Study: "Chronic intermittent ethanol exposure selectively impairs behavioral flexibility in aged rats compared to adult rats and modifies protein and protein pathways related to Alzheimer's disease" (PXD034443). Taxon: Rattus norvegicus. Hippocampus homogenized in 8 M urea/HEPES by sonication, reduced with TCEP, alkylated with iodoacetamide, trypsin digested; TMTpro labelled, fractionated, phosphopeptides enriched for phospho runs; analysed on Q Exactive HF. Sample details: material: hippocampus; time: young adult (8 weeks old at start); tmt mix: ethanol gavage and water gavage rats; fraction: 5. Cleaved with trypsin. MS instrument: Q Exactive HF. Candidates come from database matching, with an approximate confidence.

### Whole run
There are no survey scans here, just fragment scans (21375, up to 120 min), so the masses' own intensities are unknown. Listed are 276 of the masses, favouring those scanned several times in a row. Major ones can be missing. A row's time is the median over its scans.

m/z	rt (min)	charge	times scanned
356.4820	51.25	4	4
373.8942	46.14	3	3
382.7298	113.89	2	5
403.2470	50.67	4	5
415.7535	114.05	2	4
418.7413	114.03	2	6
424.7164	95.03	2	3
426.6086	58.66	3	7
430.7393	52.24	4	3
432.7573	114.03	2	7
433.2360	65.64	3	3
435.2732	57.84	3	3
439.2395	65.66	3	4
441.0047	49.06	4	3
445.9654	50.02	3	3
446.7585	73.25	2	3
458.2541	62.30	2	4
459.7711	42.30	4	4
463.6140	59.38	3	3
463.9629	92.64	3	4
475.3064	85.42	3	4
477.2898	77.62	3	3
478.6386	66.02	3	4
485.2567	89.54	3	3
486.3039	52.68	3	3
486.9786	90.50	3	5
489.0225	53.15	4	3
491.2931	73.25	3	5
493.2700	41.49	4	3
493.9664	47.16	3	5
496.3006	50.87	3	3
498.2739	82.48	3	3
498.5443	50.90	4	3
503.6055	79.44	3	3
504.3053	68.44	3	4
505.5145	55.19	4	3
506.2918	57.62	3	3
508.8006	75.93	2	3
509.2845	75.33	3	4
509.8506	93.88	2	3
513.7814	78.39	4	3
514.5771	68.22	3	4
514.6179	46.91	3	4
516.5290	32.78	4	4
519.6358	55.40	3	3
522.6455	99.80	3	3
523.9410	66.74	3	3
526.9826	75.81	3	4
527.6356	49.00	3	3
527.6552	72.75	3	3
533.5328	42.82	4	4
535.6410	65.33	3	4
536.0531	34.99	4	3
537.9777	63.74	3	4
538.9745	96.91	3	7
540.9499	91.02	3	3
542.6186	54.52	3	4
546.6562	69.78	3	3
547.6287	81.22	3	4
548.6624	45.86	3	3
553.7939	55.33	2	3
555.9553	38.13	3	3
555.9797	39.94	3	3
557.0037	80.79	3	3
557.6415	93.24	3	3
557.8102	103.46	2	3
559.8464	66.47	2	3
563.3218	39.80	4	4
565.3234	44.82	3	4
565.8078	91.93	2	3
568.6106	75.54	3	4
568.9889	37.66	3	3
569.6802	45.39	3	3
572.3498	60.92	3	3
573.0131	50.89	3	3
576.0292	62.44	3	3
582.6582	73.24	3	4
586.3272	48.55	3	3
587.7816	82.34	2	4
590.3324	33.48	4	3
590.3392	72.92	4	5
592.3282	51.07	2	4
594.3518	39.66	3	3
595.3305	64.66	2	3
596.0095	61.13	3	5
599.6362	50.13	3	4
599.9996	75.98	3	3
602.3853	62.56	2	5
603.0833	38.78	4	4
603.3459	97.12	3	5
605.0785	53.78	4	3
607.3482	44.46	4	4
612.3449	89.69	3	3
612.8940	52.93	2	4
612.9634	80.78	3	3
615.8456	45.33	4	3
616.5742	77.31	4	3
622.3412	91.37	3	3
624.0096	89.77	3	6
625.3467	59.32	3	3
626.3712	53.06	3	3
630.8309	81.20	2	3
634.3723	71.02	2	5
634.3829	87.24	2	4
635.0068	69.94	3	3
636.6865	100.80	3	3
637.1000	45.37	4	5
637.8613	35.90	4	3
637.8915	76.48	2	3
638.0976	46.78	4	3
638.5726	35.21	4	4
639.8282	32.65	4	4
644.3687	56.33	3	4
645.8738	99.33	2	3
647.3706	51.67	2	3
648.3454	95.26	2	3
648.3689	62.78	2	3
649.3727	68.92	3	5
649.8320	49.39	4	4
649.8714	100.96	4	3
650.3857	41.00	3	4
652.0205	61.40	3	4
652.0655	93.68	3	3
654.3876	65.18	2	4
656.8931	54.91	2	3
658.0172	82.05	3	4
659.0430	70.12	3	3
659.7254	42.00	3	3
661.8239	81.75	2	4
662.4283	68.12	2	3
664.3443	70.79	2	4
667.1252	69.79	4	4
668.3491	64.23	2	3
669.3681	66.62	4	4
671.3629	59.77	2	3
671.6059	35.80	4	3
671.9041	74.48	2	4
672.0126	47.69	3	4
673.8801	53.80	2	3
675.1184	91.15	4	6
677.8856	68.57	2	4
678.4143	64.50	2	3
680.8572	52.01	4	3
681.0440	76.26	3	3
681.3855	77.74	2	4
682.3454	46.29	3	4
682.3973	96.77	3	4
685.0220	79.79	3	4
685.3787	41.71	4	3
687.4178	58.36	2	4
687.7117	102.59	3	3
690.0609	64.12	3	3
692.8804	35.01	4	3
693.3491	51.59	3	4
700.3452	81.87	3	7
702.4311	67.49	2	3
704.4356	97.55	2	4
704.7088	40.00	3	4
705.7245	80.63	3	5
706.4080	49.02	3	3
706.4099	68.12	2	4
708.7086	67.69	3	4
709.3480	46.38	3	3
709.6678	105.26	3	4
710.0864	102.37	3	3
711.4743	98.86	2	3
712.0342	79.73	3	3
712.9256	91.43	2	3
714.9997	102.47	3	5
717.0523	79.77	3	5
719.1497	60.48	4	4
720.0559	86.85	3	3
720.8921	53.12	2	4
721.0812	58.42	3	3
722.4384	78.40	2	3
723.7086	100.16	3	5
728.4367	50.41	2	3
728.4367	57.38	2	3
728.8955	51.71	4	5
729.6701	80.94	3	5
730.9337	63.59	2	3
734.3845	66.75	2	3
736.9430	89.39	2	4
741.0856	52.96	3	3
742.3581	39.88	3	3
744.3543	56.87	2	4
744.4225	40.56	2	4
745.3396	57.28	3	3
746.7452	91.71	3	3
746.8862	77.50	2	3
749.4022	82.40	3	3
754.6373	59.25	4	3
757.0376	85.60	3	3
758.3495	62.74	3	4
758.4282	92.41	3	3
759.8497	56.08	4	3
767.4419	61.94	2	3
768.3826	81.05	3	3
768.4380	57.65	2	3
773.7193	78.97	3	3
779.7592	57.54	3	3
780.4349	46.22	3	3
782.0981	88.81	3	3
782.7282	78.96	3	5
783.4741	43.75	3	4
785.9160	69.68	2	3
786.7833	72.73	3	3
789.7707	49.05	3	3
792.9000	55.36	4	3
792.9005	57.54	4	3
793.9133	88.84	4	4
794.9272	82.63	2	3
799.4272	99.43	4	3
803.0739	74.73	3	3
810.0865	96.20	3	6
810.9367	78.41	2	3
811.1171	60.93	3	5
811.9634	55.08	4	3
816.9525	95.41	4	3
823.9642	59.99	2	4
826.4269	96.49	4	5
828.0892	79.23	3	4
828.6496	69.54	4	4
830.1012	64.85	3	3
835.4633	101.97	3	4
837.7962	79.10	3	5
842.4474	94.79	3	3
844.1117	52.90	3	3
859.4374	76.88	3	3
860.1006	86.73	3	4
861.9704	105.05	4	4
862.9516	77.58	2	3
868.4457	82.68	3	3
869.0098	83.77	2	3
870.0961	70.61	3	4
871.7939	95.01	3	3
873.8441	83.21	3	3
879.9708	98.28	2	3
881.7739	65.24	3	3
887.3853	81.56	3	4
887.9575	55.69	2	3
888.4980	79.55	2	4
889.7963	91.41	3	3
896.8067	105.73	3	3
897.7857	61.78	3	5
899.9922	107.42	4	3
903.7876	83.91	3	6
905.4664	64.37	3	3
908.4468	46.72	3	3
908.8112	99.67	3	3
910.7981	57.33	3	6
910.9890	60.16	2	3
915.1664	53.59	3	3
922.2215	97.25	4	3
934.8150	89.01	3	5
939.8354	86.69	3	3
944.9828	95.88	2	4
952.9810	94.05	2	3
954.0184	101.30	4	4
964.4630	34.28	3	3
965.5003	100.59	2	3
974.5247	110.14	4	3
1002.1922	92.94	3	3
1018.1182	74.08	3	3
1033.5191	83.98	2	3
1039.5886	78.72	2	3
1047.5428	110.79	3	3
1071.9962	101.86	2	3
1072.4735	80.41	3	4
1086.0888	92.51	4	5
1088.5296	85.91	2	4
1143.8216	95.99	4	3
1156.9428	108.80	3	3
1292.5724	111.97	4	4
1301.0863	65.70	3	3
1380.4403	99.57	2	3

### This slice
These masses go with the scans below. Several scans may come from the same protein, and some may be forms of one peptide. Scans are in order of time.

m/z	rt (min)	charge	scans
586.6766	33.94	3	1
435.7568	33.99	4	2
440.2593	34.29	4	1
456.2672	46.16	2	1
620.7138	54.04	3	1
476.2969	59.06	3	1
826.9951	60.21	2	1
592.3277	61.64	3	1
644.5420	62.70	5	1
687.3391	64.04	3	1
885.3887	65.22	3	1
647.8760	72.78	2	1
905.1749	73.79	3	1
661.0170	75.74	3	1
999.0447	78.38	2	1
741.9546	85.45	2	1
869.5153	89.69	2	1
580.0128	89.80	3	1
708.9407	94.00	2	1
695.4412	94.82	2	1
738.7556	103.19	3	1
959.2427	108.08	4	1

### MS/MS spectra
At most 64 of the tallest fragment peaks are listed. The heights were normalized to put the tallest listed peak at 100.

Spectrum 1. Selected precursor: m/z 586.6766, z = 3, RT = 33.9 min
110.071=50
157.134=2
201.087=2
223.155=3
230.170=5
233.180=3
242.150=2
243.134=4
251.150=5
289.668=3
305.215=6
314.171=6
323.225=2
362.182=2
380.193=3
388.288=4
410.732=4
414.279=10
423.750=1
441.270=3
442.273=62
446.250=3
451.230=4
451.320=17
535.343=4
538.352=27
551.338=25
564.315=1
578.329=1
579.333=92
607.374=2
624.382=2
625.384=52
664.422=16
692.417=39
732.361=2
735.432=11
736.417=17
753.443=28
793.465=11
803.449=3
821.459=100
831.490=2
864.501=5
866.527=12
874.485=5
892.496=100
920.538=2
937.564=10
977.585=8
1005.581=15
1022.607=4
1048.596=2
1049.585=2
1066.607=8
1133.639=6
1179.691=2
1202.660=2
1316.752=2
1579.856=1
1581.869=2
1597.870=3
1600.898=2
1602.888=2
Marked peaks: 451.320 is y(1) +K[+304.2071], 538.352 is y(2) +S, 625.384 is y(3) +S, 753.443 is y(4) +Q, 866.527 is y(5) +L, 937.564 is y(6) +A, 1066.607 is y(7) +E, 1179.691 is y(8) +L, 1316.752 is y(9) +H, 442.273 is b(1) +[+304.2071]-H, 579.333 is b(2) +H, 692.417 is b(3) +L, 821.459 is b(4) +E, 892.496 is b(5) +A, 1005.581 is b(6) +L, 1133.639 is b(7) +Q, 607.374 is y(3)-H2O, 735.432 is y(4)-H2O, 736.417 is y(4)-NH3, 920.538 is y(6)-NH3, 1048.596 is y(7)-H2O, 1049.585 is y(7)-NH3, 803.449 is b(4)-H2O, 874.485 is b(5)-H2O, 1202.660 is b(8)-H2O, 414.279 is a(1), 551.338 is a(2), 664.422 is a(3), 793.465 is a(4), 864.501 is a(5), 977.585 is a(6), 201.087 is internal-EA, 223.155 is internal-HL-CO, 242.150 is internal-LQ, 243.134 is internal-LE, 251.150 is internal-HL, 314.171 is internal-LEA, 362.182 is internal-HLE-H2O, 380.193 is internal-HLE, 451.230 is internal-HLEA, 110.071 is H immonium, 305.215 is cleaved tag
Candidate: [+304.2071]-HHLEALQSSK[+304.2071]
Match probability: 0.99
Other candidates: none close

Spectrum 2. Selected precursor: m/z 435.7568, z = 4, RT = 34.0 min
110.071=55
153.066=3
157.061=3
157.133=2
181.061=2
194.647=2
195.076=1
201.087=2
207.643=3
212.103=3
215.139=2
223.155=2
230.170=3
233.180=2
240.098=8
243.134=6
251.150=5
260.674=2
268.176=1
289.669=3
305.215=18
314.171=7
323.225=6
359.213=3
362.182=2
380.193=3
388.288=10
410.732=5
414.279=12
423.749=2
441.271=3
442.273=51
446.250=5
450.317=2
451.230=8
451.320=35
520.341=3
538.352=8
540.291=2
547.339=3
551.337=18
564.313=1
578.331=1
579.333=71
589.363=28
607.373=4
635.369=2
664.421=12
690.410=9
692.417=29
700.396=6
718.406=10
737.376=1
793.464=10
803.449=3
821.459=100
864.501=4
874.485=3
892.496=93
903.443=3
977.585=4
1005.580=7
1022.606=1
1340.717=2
Compared with scan 1, this peptide measures about 18.01 Da lighter. Shared peaks include scan 1's b(1), b(2), b(3), b(4), b(5), b(6), y(1) and y(2). Shifted by that mass: that scan's y(3) to 607.373.
Marked peaks: 451.320 is y(1) +K[+304.2071], 538.352 is y(2) +S, 607.373 is y(3) +S[-18.0106], 442.273 is b(1) +[+304.2071]-H, 579.333 is b(2) +H, 692.417 is b(3) +L, 821.459 is b(4) +E, 892.496 is b(5) +A, 1005.580 is b(6) +L, 520.341 is y(2)-H2O, 260.674 is y(2)-H2O++, 589.363 is y(3)-H2O, 718.406 is y(4)-NH3, 359.213 is y(4)-H2O++, 803.449 is b(4)-H2O, 874.485 is b(5)-H2O, 414.279 is a(1), 551.337 is a(2), 664.421 is a(3), 793.464 is a(4), 864.501 is a(5), 977.585 is a(6), 157.061 is internal-S[-18.0106]S, 201.087 is internal-EA, 215.139 is internal-LE-CO, 223.155 is internal-HL-CO, 243.134 is internal-LE, 251.150 is internal-HL, 314.171 is internal-LEA, 362.182 is internal-HLE-H2O, 380.193 is internal-HLE, 451.230 is internal-HLEA, 110.071 is H immonium, 305.215 is cleaved tag
Candidate: [+304.2071]-HHLEALQS[-18.0106]SK[+304.2071]
Match probability: 0.75
Other candidates: [+304.2071]-HHLEALQSS[-18.0106]K[+304.2071] (0.15)
Localization is not certain.

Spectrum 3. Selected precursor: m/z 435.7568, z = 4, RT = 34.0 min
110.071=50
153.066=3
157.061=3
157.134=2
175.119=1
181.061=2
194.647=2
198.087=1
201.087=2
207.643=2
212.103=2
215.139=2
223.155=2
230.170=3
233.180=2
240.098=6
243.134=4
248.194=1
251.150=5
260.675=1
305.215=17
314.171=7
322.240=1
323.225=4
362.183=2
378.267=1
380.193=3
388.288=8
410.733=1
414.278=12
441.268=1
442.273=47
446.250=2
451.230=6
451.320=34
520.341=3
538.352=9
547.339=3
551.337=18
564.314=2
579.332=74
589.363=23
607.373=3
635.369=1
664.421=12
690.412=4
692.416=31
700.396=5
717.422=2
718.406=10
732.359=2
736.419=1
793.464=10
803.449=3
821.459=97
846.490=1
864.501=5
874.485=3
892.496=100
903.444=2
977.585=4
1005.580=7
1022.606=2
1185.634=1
Against scan 1, this peptide measures about 18.01 Da lighter. Recurring here: that scan's b(1), b(2), b(3), b(4), b(5), b(6), y(1) and y(2). Shifted by that mass: scan 1's y(3) to 607.373.
Marked peaks: 451.320 is y(1) +K[+304.2071], 538.352 is y(2) +S, 607.373 is y(3) +S[-18.0106], 442.273 is b(1) +[+304.2071]-H, 579.332 is b(2) +H, 692.416 is b(3) +L, 821.459 is b(4) +E, 892.496 is b(5) +A, 1005.580 is b(6) +L, 520.341 is y(2)-H2O, 260.675 is y(2)-H2O++, 589.363 is y(3)-H2O, 717.422 is y(4)-H2O, 718.406 is y(4)-NH3, 803.449 is b(4)-H2O, 874.485 is b(5)-H2O, 1185.634 is b(8)-NH3, 414.278 is a(1), 551.337 is a(2), 664.421 is a(3), 793.464 is a(4), 864.501 is a(5), 977.585 is a(6), 157.061 is internal-S[-18.0106]S, 198.087 is internal-QS[-18.0106], 201.087 is internal-EA, 215.139 is internal-LE-CO, 223.155 is internal-HL-CO, 243.134 is internal-LE, 251.150 is internal-HL, 314.171 is internal-LEA, 362.183 is internal-HLE-H2O, 380.193 is internal-HLE, 451.230 is internal-HLEA, 110.071 is H immonium, 305.215 is cleaved tag
Candidate: [+304.2071]-HHLEALQS[-18.0106]SK[+304.2071]
Match probability: 0.75
Other candidates: [+304.2071]-HHLEALQSS[-18.0106]K[+304.2071] (0.10)
Localization is not certain.

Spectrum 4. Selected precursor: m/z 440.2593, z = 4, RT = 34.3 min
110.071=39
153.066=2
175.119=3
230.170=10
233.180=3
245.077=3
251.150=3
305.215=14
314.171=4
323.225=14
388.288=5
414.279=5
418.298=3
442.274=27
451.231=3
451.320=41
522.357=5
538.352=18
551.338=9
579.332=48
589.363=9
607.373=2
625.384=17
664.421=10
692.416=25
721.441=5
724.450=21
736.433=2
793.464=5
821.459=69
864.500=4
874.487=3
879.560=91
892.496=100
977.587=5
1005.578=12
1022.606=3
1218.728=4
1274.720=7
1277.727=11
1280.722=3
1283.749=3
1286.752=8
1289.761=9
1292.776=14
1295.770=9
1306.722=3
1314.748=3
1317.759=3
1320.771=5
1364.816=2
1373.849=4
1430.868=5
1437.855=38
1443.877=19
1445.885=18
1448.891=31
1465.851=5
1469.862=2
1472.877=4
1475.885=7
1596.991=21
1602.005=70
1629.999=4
The same neutral mass as scan 1, in a different charge state and at about the same time. The peaks in common include that scan's b(2), b(3), b(4), b(5), b(6), y(1), y(2) and y(3).
Marked peaks: 451.320 is y(1) +K[+304.2071], 538.352 is y(2) +S, 625.384 is y(3) +S, 442.274 is b(1) +[+304.2071]-H, 579.332 is b(2) +H, 692.416 is b(3) +L, 821.459 is b(4) +E, 892.496 is b(5) +A, 1005.578 is b(6) +L, 607.373 is y(3)-H2O, 874.487 is b(5)-H2O, 414.279 is a(1), 551.338 is a(2), 664.421 is a(3), 793.464 is a(4), 864.500 is a(5), 977.587 is a(6), 251.150 is internal-HL, 314.171 is internal-LEA, 451.231 is internal-HLEA, 110.071 is H immonium, 305.215 is cleaved tag
Candidate: [+304.2071]-HHLEALQSSK[+304.2071]
Match probability: 0.99
Other candidates: none close

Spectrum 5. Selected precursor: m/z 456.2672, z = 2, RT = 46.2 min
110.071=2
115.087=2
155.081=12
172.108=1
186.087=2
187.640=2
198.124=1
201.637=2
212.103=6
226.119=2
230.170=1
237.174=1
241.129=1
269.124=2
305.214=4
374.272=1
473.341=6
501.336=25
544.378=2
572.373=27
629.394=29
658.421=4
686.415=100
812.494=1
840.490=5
Marked peaks: no assignments
Candidate: no confident match

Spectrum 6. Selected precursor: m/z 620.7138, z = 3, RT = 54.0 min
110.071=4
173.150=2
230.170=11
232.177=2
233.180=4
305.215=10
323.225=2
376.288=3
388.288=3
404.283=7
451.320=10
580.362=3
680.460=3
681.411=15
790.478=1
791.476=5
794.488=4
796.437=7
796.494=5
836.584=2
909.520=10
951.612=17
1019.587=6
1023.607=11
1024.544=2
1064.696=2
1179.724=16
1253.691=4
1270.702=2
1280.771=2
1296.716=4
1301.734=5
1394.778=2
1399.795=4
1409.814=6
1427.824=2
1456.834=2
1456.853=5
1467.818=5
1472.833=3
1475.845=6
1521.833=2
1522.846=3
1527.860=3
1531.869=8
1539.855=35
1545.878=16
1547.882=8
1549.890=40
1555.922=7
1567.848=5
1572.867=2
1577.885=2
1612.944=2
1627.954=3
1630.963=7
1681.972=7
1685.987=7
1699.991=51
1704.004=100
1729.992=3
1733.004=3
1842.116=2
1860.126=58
Marked peaks: 451.320 is y(1) +K[+304.2071], 580.362 is y(2) +E, 681.411 is y(3) +T, 796.437 is y(4) +D, 909.520 is y(5) +L, 1024.544 is y(6) +D, 1456.853 is y(7) +K[+304.2071], 404.283 is b(1) +[+304.2071]-V, 836.584 is b(2) +K[+304.2071], 951.612 is b(3) +D, 1064.696 is b(4) +L, 1179.724 is b(5) +D, 1280.771 is b(6) +T, 1409.814 is b(7) +E, 376.288 is a(1), 1860.126 is prec, 305.215 is cleaved tag
Candidate: [+304.2071]-VK[+304.2071]DLDTEK[+304.2071]
Match probability: 0.99
Other candidates: none close

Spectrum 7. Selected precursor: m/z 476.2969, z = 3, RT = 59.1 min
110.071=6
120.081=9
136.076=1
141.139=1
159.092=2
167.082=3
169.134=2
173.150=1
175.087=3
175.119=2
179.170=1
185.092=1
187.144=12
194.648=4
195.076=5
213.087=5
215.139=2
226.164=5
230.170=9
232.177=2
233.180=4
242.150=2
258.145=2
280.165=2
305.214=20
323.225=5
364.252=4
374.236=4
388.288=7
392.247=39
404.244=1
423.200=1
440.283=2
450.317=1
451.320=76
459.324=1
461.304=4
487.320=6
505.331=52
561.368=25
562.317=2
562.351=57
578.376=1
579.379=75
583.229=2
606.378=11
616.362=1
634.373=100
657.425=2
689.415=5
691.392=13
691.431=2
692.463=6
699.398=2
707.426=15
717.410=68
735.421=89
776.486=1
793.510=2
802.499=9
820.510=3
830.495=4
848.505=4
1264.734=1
Marked peaks: 451.320 is y(1) +K[+304.2071], 226.164 is y(1)++, 579.379 is y(2) +Q, 692.463 is y(3) +I, 793.510 is y(4) +T, 392.247 is b(1) +[+304.2071]-S, 505.331 is b(2) +I, 634.373 is b(3) +E, 735.421 is b(4) +T, 848.505 is b(5) +I, 561.368 is y(2)-H2O, 562.351 is y(2)-NH3, 776.486 is y(4)-NH3, 487.320 is b(2)-H2O, 616.362 is b(3)-H2O, 717.410 is b(4)-H2O, 830.495 is b(5)-H2O, 364.252 is a(1), 606.378 is a(3), 707.426 is a(4), 820.510 is a(5), 187.144 is internal-TI-CO, 215.139 is internal-TI, 242.150 is internal-IQ, 305.214 is cleaved tag
Candidate: [+304.2071]-SIETIQK[+304.2071]
Match probability: 0.99
Other candidates: none close

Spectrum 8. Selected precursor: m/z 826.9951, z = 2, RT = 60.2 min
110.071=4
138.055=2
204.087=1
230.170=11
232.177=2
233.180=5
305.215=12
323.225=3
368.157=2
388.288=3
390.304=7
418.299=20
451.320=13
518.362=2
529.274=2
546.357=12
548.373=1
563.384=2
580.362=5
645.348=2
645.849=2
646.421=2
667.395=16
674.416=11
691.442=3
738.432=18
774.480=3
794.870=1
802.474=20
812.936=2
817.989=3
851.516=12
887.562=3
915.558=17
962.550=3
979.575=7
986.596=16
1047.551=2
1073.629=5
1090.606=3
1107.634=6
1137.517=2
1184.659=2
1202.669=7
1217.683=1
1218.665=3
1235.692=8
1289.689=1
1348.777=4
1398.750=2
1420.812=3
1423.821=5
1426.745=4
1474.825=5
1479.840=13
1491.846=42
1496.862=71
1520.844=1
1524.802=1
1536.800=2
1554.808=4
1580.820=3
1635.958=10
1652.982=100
Marked peaks: 451.320 is y(1) +K[+304.2071], 580.362 is y(2) +E, 667.395 is y(3) +S, 738.432 is y(4) +A, 851.516 is y(5) +L, 979.575 is y(6) +Q, 1107.634 is y(7) +Q, 1235.692 is y(8) +Q, 418.299 is b(1) +[+304.2071]-L, 546.357 is b(2) +Q, 674.416 is b(3) +Q, 802.474 is b(4) +Q, 915.558 is b(5) +L, 986.596 is b(6) +A, 1073.629 is b(7) +S, 1202.669 is b(8) +E, 962.550 is y(6)-NH3, 1090.606 is y(7)-NH3, 1217.683 is y(8)-H2O, 1218.665 is y(8)-NH3, 1184.659 is b(8)-H2O, 390.304 is a(1), 518.362 is a(2), 646.421 is a(3), 774.480 is a(4), 887.562 is a(5), 817.989 is prec-H2O++, 1652.982 is prec, 305.215 is cleaved tag
Candidate: [+304.2071]-LQQQLASEK[+304.2071]
Match probability: 0.99
Other candidates: none close

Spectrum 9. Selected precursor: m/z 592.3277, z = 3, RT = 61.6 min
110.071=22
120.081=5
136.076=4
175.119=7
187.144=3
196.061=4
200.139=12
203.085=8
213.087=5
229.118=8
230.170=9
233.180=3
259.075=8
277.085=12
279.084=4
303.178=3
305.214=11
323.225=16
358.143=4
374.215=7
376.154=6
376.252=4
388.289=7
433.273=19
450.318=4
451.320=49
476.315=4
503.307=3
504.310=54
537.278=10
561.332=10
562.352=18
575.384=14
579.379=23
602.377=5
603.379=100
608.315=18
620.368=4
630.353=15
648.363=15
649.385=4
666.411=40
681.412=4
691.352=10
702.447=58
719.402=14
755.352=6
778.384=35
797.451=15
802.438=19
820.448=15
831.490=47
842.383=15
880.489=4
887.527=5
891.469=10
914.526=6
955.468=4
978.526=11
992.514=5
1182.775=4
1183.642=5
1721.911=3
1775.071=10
Marked peaks: 451.320 is y(1) +K[+304.2071], 579.379 is y(2) +Q, 666.411 is y(3) +S, 797.451 is y(4) +M, 433.273 is b(1) +[+304.2071]-Q, 504.310 is b(2) +A, 603.379 is b(3) +V, 702.447 is b(4) +V, 831.490 is b(5) +E, 978.526 is b(6) +M[+15.9949], 562.352 is y(2)-NH3, 649.385 is y(3)-NH3, 880.489 is y(5)-CH4SO, 914.526 is b(6)-CH4SO, 476.315 is a(2), 575.384 is a(3), 229.118 is internal-VE, 259.075 is internal-EM[+15.9949]-H2O, 277.085 is internal-EM[+15.9949], 279.084 is internal-M[+15.9949]M, 358.143 is internal-VEM[+15.9949]-H2O, 376.154 is internal-VEM[+15.9949], 305.214 is cleaved tag
Candidate: [+304.2071]-QAVVEM[+15.9949]MSQK[+304.2071]
Match probability: 0.99
Other candidates: none close

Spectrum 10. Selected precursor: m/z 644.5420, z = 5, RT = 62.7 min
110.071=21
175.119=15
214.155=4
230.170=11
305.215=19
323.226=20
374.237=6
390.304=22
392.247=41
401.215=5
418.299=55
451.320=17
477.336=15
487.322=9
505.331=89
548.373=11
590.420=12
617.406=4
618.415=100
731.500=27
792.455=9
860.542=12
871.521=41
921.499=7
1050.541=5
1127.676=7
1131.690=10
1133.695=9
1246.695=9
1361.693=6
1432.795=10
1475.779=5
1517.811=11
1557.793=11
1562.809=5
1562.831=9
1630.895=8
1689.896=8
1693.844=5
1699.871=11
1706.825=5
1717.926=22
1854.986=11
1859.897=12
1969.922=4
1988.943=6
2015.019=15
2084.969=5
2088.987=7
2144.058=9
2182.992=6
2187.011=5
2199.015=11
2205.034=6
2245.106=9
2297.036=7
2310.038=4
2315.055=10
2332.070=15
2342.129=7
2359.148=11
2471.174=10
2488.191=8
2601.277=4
Marked peaks: no assignments
Candidate: no peptide assigned

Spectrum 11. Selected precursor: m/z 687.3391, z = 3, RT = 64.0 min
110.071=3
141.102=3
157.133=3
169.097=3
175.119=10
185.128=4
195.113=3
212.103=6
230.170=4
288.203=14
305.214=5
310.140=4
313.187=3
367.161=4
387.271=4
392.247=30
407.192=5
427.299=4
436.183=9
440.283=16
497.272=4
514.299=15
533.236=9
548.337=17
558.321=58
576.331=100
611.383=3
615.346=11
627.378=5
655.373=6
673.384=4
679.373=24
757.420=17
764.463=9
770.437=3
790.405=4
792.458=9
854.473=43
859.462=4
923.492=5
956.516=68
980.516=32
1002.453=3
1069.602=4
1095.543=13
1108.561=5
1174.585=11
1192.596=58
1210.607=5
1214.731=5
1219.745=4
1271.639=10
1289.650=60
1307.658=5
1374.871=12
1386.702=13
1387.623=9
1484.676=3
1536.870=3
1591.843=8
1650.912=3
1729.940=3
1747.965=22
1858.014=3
Marked peaks: no assignments
Candidate: unknown

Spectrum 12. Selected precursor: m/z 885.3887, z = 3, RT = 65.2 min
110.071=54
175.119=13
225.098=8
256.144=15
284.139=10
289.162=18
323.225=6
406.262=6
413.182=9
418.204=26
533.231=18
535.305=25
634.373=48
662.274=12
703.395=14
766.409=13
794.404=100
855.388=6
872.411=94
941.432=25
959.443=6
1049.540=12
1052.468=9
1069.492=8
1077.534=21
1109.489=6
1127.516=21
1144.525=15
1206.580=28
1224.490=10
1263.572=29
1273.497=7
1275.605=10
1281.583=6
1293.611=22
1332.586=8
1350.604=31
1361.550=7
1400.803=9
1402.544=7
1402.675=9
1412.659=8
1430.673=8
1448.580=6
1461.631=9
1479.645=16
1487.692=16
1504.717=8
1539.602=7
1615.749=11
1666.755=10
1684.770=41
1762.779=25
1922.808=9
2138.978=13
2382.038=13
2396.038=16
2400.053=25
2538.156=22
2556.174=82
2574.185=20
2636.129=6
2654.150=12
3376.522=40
Marked peaks: 175.119 is y(1) +R, 289.162 is y(2) +N, 418.204 is y(3) +E, 533.231 is y(4) +D, 662.274 is y(5) +E, 872.411 is y(7) +PL, 1224.490 is y(10) +GQS[+79.9663], 1361.550 is y(11) +H, 1448.580 is y(12) +S, 406.262 is b(1) +[+304.2071]-T, 535.305 is b(2) +E, 634.373 is b(3) +V, 794.404 is b(4) +C[+57.0215], 1077.534 is b(6) +PW, 1206.580 is b(7) +E, 1293.611 is b(8) +S, 1430.673 is b(9) +H, 1487.692 is b(10) +G, 1615.749 is b(11) +Q, 855.388 is y(7)-NH3, 941.432 is y(8)-H3PO4, 1069.492 is y(9)-H3PO4, 1263.572 is y(11)-H3PO4, 1350.604 is y(12)-H3PO4, 1479.645 is y(13)-H3PO4, 1762.779 is y(15)-H3PO4, 1922.808 is y(16)-H3PO4, 1275.605 is b(8)-H2O, 1412.659 is b(9)-H2O, 1684.770 is b(12)-H3PO4, 1052.468 is b(15)-H2O++, 2138.978 is b(16)-H3PO4, 766.409 is a(4), 1049.540 is a(6), 1402.675 is a(9), 2654.150 is prec, 225.098 is internal-SH, 256.144 is internal-PW-CO, 284.139 is internal-PW, 413.182 is internal-PWE, 110.071 is H immonium
Candidate: [+304.2071]-TEVC[+57.0215]PWESHGQS[+79.9663]PLEDENR
Match probability: 0.99
Other candidates: none close

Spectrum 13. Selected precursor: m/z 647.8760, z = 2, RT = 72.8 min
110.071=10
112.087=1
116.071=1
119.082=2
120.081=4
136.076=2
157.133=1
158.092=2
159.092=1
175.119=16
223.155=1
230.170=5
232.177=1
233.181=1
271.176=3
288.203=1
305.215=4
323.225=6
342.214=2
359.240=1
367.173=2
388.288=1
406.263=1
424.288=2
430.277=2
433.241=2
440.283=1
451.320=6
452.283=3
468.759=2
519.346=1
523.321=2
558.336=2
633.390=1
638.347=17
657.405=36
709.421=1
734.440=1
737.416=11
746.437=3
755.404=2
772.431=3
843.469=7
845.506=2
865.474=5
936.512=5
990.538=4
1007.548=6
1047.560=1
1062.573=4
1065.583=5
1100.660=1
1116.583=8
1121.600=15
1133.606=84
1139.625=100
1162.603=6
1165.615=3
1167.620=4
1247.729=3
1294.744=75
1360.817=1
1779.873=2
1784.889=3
Marked peaks: 175.119 is y(1) +R, 288.203 is y(2) +I, 359.240 is y(3) +A, 430.277 is y(4) +A, 558.336 is y(5) +Q, 657.405 is y(6) +V, 772.431 is y(7) +D, 843.469 is y(8) +A, 452.283 is b(1) +[+304.2071]-F, 523.321 is b(2) +A, 638.347 is b(3) +D, 737.416 is b(4) +V, 865.474 is b(5) +Q, 936.512 is b(6) +A, 1007.548 is b(7) +A, 158.092 is y(1)-NH3, 271.176 is y(2)-NH3, 342.214 is y(3)-NH3, 755.404 is y(7)-NH3, 424.288 is a(1), 709.421 is a(4), 1294.744 is prec, 112.087 is R-NH3 immonium, 120.081 is F immonium, 305.215 is cleaved tag
Candidate: [+304.2071]-FADVQAAIR
Match probability: 0.99
Other candidates: none close

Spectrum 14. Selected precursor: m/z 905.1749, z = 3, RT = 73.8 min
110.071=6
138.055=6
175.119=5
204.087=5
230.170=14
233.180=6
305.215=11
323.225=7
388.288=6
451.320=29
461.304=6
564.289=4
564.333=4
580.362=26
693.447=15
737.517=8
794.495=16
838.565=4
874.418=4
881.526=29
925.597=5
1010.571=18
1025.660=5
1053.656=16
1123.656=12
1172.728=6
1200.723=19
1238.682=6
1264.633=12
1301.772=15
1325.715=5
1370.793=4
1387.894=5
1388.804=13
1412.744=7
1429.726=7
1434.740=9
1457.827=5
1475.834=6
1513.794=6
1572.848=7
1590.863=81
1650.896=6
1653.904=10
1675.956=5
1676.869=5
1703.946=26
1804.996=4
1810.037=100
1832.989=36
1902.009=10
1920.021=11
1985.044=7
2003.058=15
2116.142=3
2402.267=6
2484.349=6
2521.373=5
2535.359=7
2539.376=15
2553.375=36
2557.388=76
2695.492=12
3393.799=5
Marked peaks: 451.320 is y(1) +K[+304.2071], 580.362 is y(2) +E, 693.447 is y(3) +L, 794.495 is y(4) +T, 881.526 is y(5) +S, 1010.571 is y(6) +E, 1123.656 is y(7) +L, 1238.682 is y(8) +D, 1325.715 is y(9) +S, 1412.744 is y(10) +S, 1513.794 is y(11) +T, 737.517 is b(1) +[+304.2071]-K[+304.2071], 838.565 is b(2) +T, 925.597 is b(3) +S, 1053.656 is b(4) +Q, 1200.723 is b(5) +F, 1301.772 is b(6) +T, 1388.804 is b(7) +S, 1475.834 is b(8) +S, 1590.863 is b(9) +D, 1703.946 is b(10) +L, 1832.989 is b(11) +E, 1920.021 is b(12) +S, 1370.793 is b(7)-H2O, 1457.827 is b(8)-H2O, 1572.848 is b(9)-H2O, 1902.009 is b(12)-H2O, 2003.058 is b(13)-H2O, 2116.142 is b(14)-H2O, 1025.660 is a(4), 1172.728 is a(5), 1675.956 is a(10), 1804.996 is a(11), 305.215 is cleaved tag
Candidate: [+304.2071]-K[+304.2071]TSQFTSSDLESTLEK[+304.2071]
Match probability: 0.99
Other candidates: none close

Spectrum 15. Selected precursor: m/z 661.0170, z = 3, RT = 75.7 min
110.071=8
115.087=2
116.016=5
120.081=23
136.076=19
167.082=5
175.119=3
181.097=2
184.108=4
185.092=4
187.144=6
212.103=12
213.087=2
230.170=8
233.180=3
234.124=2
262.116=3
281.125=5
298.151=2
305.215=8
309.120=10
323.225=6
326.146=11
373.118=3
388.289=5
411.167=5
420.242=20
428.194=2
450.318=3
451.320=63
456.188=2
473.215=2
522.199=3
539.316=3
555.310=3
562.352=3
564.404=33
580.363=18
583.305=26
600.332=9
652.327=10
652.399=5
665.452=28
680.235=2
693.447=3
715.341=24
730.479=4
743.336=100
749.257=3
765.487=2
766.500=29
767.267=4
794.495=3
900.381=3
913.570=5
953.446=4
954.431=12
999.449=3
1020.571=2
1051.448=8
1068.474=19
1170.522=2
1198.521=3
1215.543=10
Marked peaks: 451.320 is y(1) +K[+304.2071], 564.404 is y(2) +L, 665.452 is y(3) +T, 766.500 is y(4) +T, 913.570 is y(5) +F, 420.242 is b(1) +[+304.2071]-D, 583.305 is b(2) +Y, 743.336 is b(3) +C[+57.0215], 954.431 is b(5) +PN, 1068.474 is b(6) +N, 1215.543 is b(7) +F, 1051.448 is b(6)-NH3, 1198.521 is b(7)-NH3, 555.310 is a(2), 715.341 is a(3), 184.108 is internal-PN-CO, 212.103 is internal-PN, 326.146 is internal-PNN, 473.215 is internal-PNNF, 120.081 is F immonium, 136.076 is Y immonium, 305.215 is cleaved tag
Candidate: [+304.2071]-DYC[+57.0215]PNNFTTLK[+304.2071]
Match probability: 0.99
Other candidates: none close

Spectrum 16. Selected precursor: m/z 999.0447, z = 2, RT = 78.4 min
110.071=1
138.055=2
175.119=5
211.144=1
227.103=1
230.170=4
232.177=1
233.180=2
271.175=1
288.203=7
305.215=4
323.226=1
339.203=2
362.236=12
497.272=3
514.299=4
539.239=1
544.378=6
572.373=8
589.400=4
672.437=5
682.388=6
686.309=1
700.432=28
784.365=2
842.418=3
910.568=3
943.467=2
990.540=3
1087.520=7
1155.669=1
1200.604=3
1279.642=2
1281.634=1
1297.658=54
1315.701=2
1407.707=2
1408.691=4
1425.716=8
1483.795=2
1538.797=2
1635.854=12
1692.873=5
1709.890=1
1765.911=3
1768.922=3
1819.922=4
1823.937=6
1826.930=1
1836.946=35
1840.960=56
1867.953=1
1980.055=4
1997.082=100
Marked peaks: 175.119 is y(1) +R, 288.203 is y(2) +I, 514.299 is y(4) +PE, 682.388 is y(6) +PA, 842.418 is y(7) +C[+57.0215], 943.467 is y(8) +T, 1087.520 is y(10) +SG, 1200.604 is y(11) +L, 1297.658 is y(12) +P, 1425.716 is y(13) +Q, 1538.797 is y(14) +L, 1635.854 is y(15) +P, 362.236 is b(1) +[+304.2071]-G, 572.373 is b(3) +PL, 700.432 is b(4) +Q, 910.568 is b(6) +PL, 1155.669 is b(9) +SGT, 1315.701 is b(10) +C[+57.0215], 1483.795 is b(12) +PA, 1709.890 is b(14) +PE, 271.175 is y(2)-NH3, 497.272 is y(4)-NH3, 1279.642 is y(12)-H2O, 1407.707 is y(13)-H2O, 1408.691 is y(13)-NH3, 1692.873 is b(14)-NH3, 544.378 is a(3), 672.437 is a(4), 1997.082 is prec, 211.144 is internal-PL, 227.103 is internal-PE, 339.203 is internal-PLQ, 305.215 is cleaved tag
Candidate: [+304.2071]-GPLQPLSGTC[+57.0215]PAPEIR
Match probability: 0.99
Other candidates: none close

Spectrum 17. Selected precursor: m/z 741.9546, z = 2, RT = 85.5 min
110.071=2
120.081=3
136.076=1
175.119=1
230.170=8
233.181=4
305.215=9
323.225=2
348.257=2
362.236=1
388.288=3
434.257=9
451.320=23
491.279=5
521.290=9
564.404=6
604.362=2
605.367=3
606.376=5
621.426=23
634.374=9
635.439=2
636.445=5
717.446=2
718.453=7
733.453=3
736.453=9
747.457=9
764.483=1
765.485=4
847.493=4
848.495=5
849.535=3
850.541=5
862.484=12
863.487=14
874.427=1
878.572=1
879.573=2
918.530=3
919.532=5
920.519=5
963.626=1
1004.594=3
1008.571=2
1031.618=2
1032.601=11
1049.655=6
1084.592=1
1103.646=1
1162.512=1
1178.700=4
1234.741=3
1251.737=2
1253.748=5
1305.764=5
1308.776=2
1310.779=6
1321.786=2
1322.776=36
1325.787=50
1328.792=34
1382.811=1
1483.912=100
Marked peaks: 451.320 is y(1) +K[+304.2071], 564.404 is y(2) +I, 621.426 is y(3) +G, 736.453 is y(4) +D, 849.535 is y(5) +I, 1049.655 is y(7) +SL, 434.257 is b(1) +[+304.2071]-E, 521.290 is b(2) +S, 634.374 is b(3) +L, 747.457 is b(4) +I, 862.484 is b(5) +D, 606.376 is a(3), 305.215 is cleaved tag
Candidate: [+304.2071]-ESLIDGIK[+304.2071]
Match probability: 0.50
Other candidates: [+304.2071]-ESILDGLK[+304.2071] (0.50)
Mass alone cannot separate the I and L versions.

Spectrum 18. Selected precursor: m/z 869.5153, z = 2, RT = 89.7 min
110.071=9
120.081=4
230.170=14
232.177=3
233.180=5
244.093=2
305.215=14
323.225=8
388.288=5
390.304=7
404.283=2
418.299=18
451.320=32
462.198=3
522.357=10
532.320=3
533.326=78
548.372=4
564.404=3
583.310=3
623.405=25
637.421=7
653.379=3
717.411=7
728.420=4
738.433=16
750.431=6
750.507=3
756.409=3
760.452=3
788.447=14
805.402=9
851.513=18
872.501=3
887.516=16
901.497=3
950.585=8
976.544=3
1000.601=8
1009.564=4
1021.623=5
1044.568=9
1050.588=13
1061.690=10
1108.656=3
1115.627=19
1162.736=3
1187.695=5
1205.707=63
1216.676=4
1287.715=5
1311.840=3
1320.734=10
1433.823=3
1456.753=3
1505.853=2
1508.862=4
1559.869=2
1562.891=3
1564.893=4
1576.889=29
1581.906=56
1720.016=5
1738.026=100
Marked peaks: 451.320 is y(1) +K[+304.2071], 522.357 is y(2) +A, 623.405 is y(3) +T, 738.433 is y(4) +D, 851.513 is y(5) +L, 950.585 is y(6) +V, 1021.623 is y(7) +A, 1108.656 is y(8) +S, 1205.707 is y(9) +P, 1320.734 is y(10) +D, 418.299 is b(1) +[+304.2071]-L, 533.326 is b(2) +D, 717.411 is b(4) +PS, 788.447 is b(5) +A, 887.516 is b(6) +V, 1000.601 is b(7) +L, 1115.627 is b(8) +D, 1216.676 is b(9) +T, 1287.715 is b(10) +A, 1187.695 is y(9)-H2O, 390.304 is a(1), 760.452 is a(5), 1738.026 is prec, 583.310 is internal-PSAVLD, 305.215 is cleaved tag
Candidate: [+304.2071]-LDPSAVLDTAK[+304.2071]
Match probability: 0.99
Other candidates: none close

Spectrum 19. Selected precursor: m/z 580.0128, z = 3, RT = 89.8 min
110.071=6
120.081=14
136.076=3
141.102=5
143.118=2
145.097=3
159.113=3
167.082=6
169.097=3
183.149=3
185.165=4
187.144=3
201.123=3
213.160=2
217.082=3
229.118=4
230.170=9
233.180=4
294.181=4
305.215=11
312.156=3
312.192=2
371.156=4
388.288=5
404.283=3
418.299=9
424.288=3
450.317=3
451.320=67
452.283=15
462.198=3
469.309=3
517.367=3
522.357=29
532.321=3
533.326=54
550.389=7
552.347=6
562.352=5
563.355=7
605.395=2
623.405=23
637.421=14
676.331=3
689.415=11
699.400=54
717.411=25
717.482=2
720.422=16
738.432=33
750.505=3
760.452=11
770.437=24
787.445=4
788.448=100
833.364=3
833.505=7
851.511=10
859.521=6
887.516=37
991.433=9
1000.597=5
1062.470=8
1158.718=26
The same neutral mass as scan 18, in a different charge state and at about the same time. Shared peaks include scan 18's b(5), b(6), b(7), y(1), y(2), y(3), y(4) and y(5).
Marked peaks: 451.320 is y(1) +K[+304.2071], 522.357 is y(2) +A, 623.405 is y(3) +T, 738.432 is y(4) +D, 851.511 is y(5) +L, 418.299 is b(1) +[+304.2071]-L, 533.326 is b(2) +D, 717.411 is b(4) +PS, 788.448 is b(5) +A, 887.516 is b(6) +V, 1000.597 is b(7) +L, 605.395 is y(3)-H2O, 720.422 is y(4)-H2O, 833.505 is y(5)-H2O, 699.400 is b(4)-H2O, 770.437 is b(5)-H2O, 689.415 is a(4), 760.452 is a(5), 859.521 is a(6), 185.165 is internal-VL-CO, 201.123 is internal-LD-CO, 213.160 is internal-VL, 217.082 is internal-DT, 229.118 is internal-LD, 371.156 is internal-DPSA, 305.215 is cleaved tag
Candidate: [+304.2071]-LDPSAVLDTAK[+304.2071]
Match probability: 0.99
Other candidates: none close

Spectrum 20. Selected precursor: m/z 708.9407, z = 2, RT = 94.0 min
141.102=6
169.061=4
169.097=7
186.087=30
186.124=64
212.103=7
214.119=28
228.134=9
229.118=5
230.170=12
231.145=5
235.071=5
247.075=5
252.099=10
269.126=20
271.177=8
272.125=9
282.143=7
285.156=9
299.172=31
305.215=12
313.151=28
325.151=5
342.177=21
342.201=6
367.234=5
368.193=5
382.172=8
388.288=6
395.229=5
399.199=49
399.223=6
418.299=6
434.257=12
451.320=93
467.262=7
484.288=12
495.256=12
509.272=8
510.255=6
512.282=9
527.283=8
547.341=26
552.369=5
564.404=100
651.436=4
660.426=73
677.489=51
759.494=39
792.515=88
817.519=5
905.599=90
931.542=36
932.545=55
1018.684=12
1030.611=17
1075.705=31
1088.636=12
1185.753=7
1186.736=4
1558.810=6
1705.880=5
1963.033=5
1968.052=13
Marked peaks: 451.320 is y(1) +K[+304.2071], 564.404 is y(2) +L, 677.489 is y(3) +I, 792.515 is y(4) +D, 905.599 is y(5) +I, 1018.684 is y(6) +I, 1075.705 is y(7) +G, 214.119 is b(2) +NV, 342.177 is b(3) +Q, 399.199 is b(4) +G, 512.282 is b(5) +I, 1185.753 is y(8)-H2O, 1186.736 is y(8)-NH3, 325.151 is b(3)-NH3, 382.172 is b(4)-NH3, 495.256 is b(5)-NH3, 186.124 is a(2), 484.288 is a(5), 186.087 is internal-QG, 228.134 is internal-VQ, 229.118 is internal-ID, 285.156 is internal-VQG, 299.172 is internal-QGI, 342.201 is internal-IID, 399.223 is internal-GIID, 305.215 is cleaved tag
Candidate: NVQGIIDILK[+304.2071]
Match probability: 0.99
Other candidates: none close

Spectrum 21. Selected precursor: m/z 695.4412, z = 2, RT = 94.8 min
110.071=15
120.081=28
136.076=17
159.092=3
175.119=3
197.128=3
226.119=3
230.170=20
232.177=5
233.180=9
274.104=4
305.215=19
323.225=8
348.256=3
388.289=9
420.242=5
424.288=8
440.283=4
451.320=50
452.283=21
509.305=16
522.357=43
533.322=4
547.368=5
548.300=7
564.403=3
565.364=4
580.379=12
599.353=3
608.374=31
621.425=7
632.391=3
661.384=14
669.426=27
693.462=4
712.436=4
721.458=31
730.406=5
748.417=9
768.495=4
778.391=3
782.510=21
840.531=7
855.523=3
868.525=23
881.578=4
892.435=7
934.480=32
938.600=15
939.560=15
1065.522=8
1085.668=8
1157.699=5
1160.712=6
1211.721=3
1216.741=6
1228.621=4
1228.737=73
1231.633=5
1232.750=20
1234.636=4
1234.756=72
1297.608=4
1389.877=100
Marked peaks: 451.320 is y(1) +K[+304.2071], 522.357 is y(2) +A, 669.426 is y(3) +F, 782.510 is y(4) +L, 881.578 is y(5) +V, 938.600 is y(6) +G, 452.283 is b(1) +[+304.2071]-F, 509.305 is b(2) +G, 608.374 is b(3) +V, 721.458 is b(4) +L, 868.525 is b(5) +F, 939.560 is b(6) +A, 424.288 is a(1), 580.379 is a(3), 693.462 is a(4), 840.531 is a(5), 1389.877 is prec, 120.081 is F immonium, 305.215 is cleaved tag
Candidate: [+304.2071]-FGVLFAK[+304.2071]
Match probability: 0.99
Other candidates: none close

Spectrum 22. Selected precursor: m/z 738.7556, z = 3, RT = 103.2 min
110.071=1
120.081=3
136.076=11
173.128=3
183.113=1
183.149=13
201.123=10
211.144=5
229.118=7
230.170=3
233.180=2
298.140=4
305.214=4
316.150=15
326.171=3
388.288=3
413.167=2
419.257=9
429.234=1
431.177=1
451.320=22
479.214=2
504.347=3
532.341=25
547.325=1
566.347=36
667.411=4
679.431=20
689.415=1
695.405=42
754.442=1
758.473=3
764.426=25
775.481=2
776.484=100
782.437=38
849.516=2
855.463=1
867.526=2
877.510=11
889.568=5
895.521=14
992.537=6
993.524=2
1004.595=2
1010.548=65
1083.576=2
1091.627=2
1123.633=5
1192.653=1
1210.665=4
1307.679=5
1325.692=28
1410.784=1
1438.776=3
Marked peaks: 451.320 is y(1) +K[+304.2071], 566.347 is y(2) +D, 679.431 is y(3) +L, 776.484 is y(4) +P, 889.568 is y(5) +L, 1004.595 is y(6) +D, 1091.627 is y(7) +S, 419.257 is b(1) +[+304.2071]-N, 532.341 is b(2) +L, 695.405 is b(3) +Y, 782.437 is b(4) +S, 895.521 is b(5) +L, 1010.548 is b(6) +D, 1123.633 is b(7) +L, 1210.665 is b(8) +S, 1325.692 is b(9) +D, 1438.776 is b(10) +L, 758.473 is y(4)-H2O, 764.426 is b(4)-H2O, 877.510 is b(5)-H2O, 992.537 is b(6)-H2O, 993.524 is b(6)-NH3, 1192.653 is b(8)-H2O, 1307.679 is b(9)-H2O, 504.347 is a(2), 667.411 is a(3), 754.442 is a(4), 867.526 is a(5), 1410.784 is a(10), 173.128 is internal-SL-CO, 183.113 is internal-SL-H2O, 183.149 is internal-LP-CO, 201.123 is internal-SL, 211.144 is internal-LP, 229.118 is internal-LD, 298.140 is internal-SLD-H2O, 316.150 is internal-SLD, 326.171 is internal-DLP, 429.234 is internal-SLDL, 431.177 is internal-DLSD, 479.214 is internal-YSLD, 136.076 is Y immonium, 305.214 is cleaved tag
Candidate: [+304.2071]-NLYSLDLSDLPLDK[+304.2071]
Match probability: 0.99
Other candidates: none close

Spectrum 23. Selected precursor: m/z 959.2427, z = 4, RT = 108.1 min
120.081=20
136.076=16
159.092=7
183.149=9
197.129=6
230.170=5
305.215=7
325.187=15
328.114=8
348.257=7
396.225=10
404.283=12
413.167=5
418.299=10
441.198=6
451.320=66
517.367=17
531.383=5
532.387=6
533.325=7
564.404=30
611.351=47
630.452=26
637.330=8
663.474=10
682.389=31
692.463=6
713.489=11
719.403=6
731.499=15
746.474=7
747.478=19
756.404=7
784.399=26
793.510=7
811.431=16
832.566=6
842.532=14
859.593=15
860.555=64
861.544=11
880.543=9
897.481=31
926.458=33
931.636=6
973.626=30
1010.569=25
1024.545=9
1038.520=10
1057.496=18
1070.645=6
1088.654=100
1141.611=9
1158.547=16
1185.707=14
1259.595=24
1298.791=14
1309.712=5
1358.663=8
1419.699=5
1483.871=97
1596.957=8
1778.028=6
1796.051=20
Marked peaks: 451.320 is y(1) +K[+304.2071], 611.351 is y(2) +C[+57.0215], 682.389 is y(3) +A, 811.431 is y(4) +E, 926.458 is y(5) +D, 1057.496 is y(6) +M, 1158.547 is y(7) +T, 1259.595 is y(8) +T, 1358.663 is y(9) +V, 404.283 is b(1) +[+304.2071]-V, 517.367 is b(2) +I, 630.452 is b(3) +I, 731.499 is b(4) +T, 973.626 is b(6) +EI, 1088.654 is b(7) +D, 1185.707 is b(8) +P, 1298.791 is b(9) +I, 1483.871 is b(11) +NA, 1596.957 is b(12) +L, 1796.051 is b(14) +QA, 713.489 is b(4)-H2O, 842.532 is b(5)-H2O, 1070.645 is b(7)-H2O, 1778.028 is b(14)-H2O, 325.187 is internal-PIN, 396.225 is internal-PINA, 136.076 is Y immonium, 305.215 is cleaved tag
Candidate: [+304.2071]-VIITEIDPINALQAAMEGYEVTTMDEAC[+57.0215]K[+304.2071]
Match probability: 0.99
Other candidates: none close

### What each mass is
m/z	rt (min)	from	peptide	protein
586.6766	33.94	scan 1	[+304.2071]-HHLEALQSSK[+304.2071]	Amph
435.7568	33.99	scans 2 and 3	[+304.2071]-HHLEALQS[-18.0106]SK[+304.2071] (site uncertain)	Amph
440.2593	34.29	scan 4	[+304.2071]-HHLEALQSSK[+304.2071]	Amph
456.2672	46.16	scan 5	unknown	-
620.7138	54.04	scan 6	[+304.2071]-VK[+304.2071]DLDTEK[+304.2071]	Plxnd1
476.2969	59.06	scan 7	[+304.2071]-SIETIQK[+304.2071]	Lrpprc
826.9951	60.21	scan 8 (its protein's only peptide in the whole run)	[+304.2071]-LQQQLASEK[+304.2071]	Hap1 (rests on one peptide)
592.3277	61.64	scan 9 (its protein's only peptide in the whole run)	[+304.2071]-QAVVEM[+15.9949]MSQK[+304.2071]	Pfdn5 (rests on one peptide)
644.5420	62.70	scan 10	unknown	-
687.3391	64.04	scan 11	unknown	-
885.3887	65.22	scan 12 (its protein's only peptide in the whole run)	[+304.2071]-TEVC[+57.0215]PWESHGQS[+79.9663]PLEDENR	Gpr158 (rests on one peptide)
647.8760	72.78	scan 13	[+304.2071]-FADVQAAIR	Plxnd1
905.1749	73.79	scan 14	[+304.2071]-K[+304.2071]TSQFTSSDLESTLEK[+304.2071]	Lrpprc
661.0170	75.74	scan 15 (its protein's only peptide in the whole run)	[+304.2071]-DYC[+57.0215]PNNFTTLK[+304.2071]	Sh3bp4 (rests on one peptide)
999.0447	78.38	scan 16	[+304.2071]-GPLQPLSGTC[+57.0215]PAPEIR	Plxnd1
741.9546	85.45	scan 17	[+304.2071]-ESLIDGIK[+304.2071] (I or L uncertain)	Ahcy (or a close relative)
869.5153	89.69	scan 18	[+304.2071]-LDPSAVLDTAK[+304.2071]	Lrpprc
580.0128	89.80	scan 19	[+304.2071]-LDPSAVLDTAK[+304.2071]	Lrpprc
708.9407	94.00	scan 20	NVQGIIDILK[+304.2071]	Lrpprc
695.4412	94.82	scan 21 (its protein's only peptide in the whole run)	[+304.2071]-FGVLFAK[+304.2071]	Garnl3 (rests on one peptide)
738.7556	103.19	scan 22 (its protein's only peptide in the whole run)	[+304.2071]-NLYSLDLSDLPLDK[+304.2071]	Ralgapa1 (rests on one peptide)
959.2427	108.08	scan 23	[+304.2071]-VIITEIDPINALQAAMEGYEVTTMDEAC[+57.0215]K[+304.2071]	Ahcy

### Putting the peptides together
- Scans 6, 13 and 16: 3 peptides of Plexin-D1 (Plxnd1, D4AA77). These scans cover residues 466-474, 952-967 and 1736-1743 of its 1996 residues.
- Scans 7, 14, 18, 19 and 20: 4 peptides of Leucine-rich PPR motif-containing protein, mitochondrial (Lrpprc, Q5SGE0). These scans cover residues 453-462, 654-669, 739-749 and 1156-1162 of its 1392 residues.
- Scans 17 and 23: 2 peptides of Adenosylhomocysteinase (Ahcy, P10760). These scans cover residues 197-204 and 239-267 of its 432 residues. 1 of the peptides could also come from a close relative.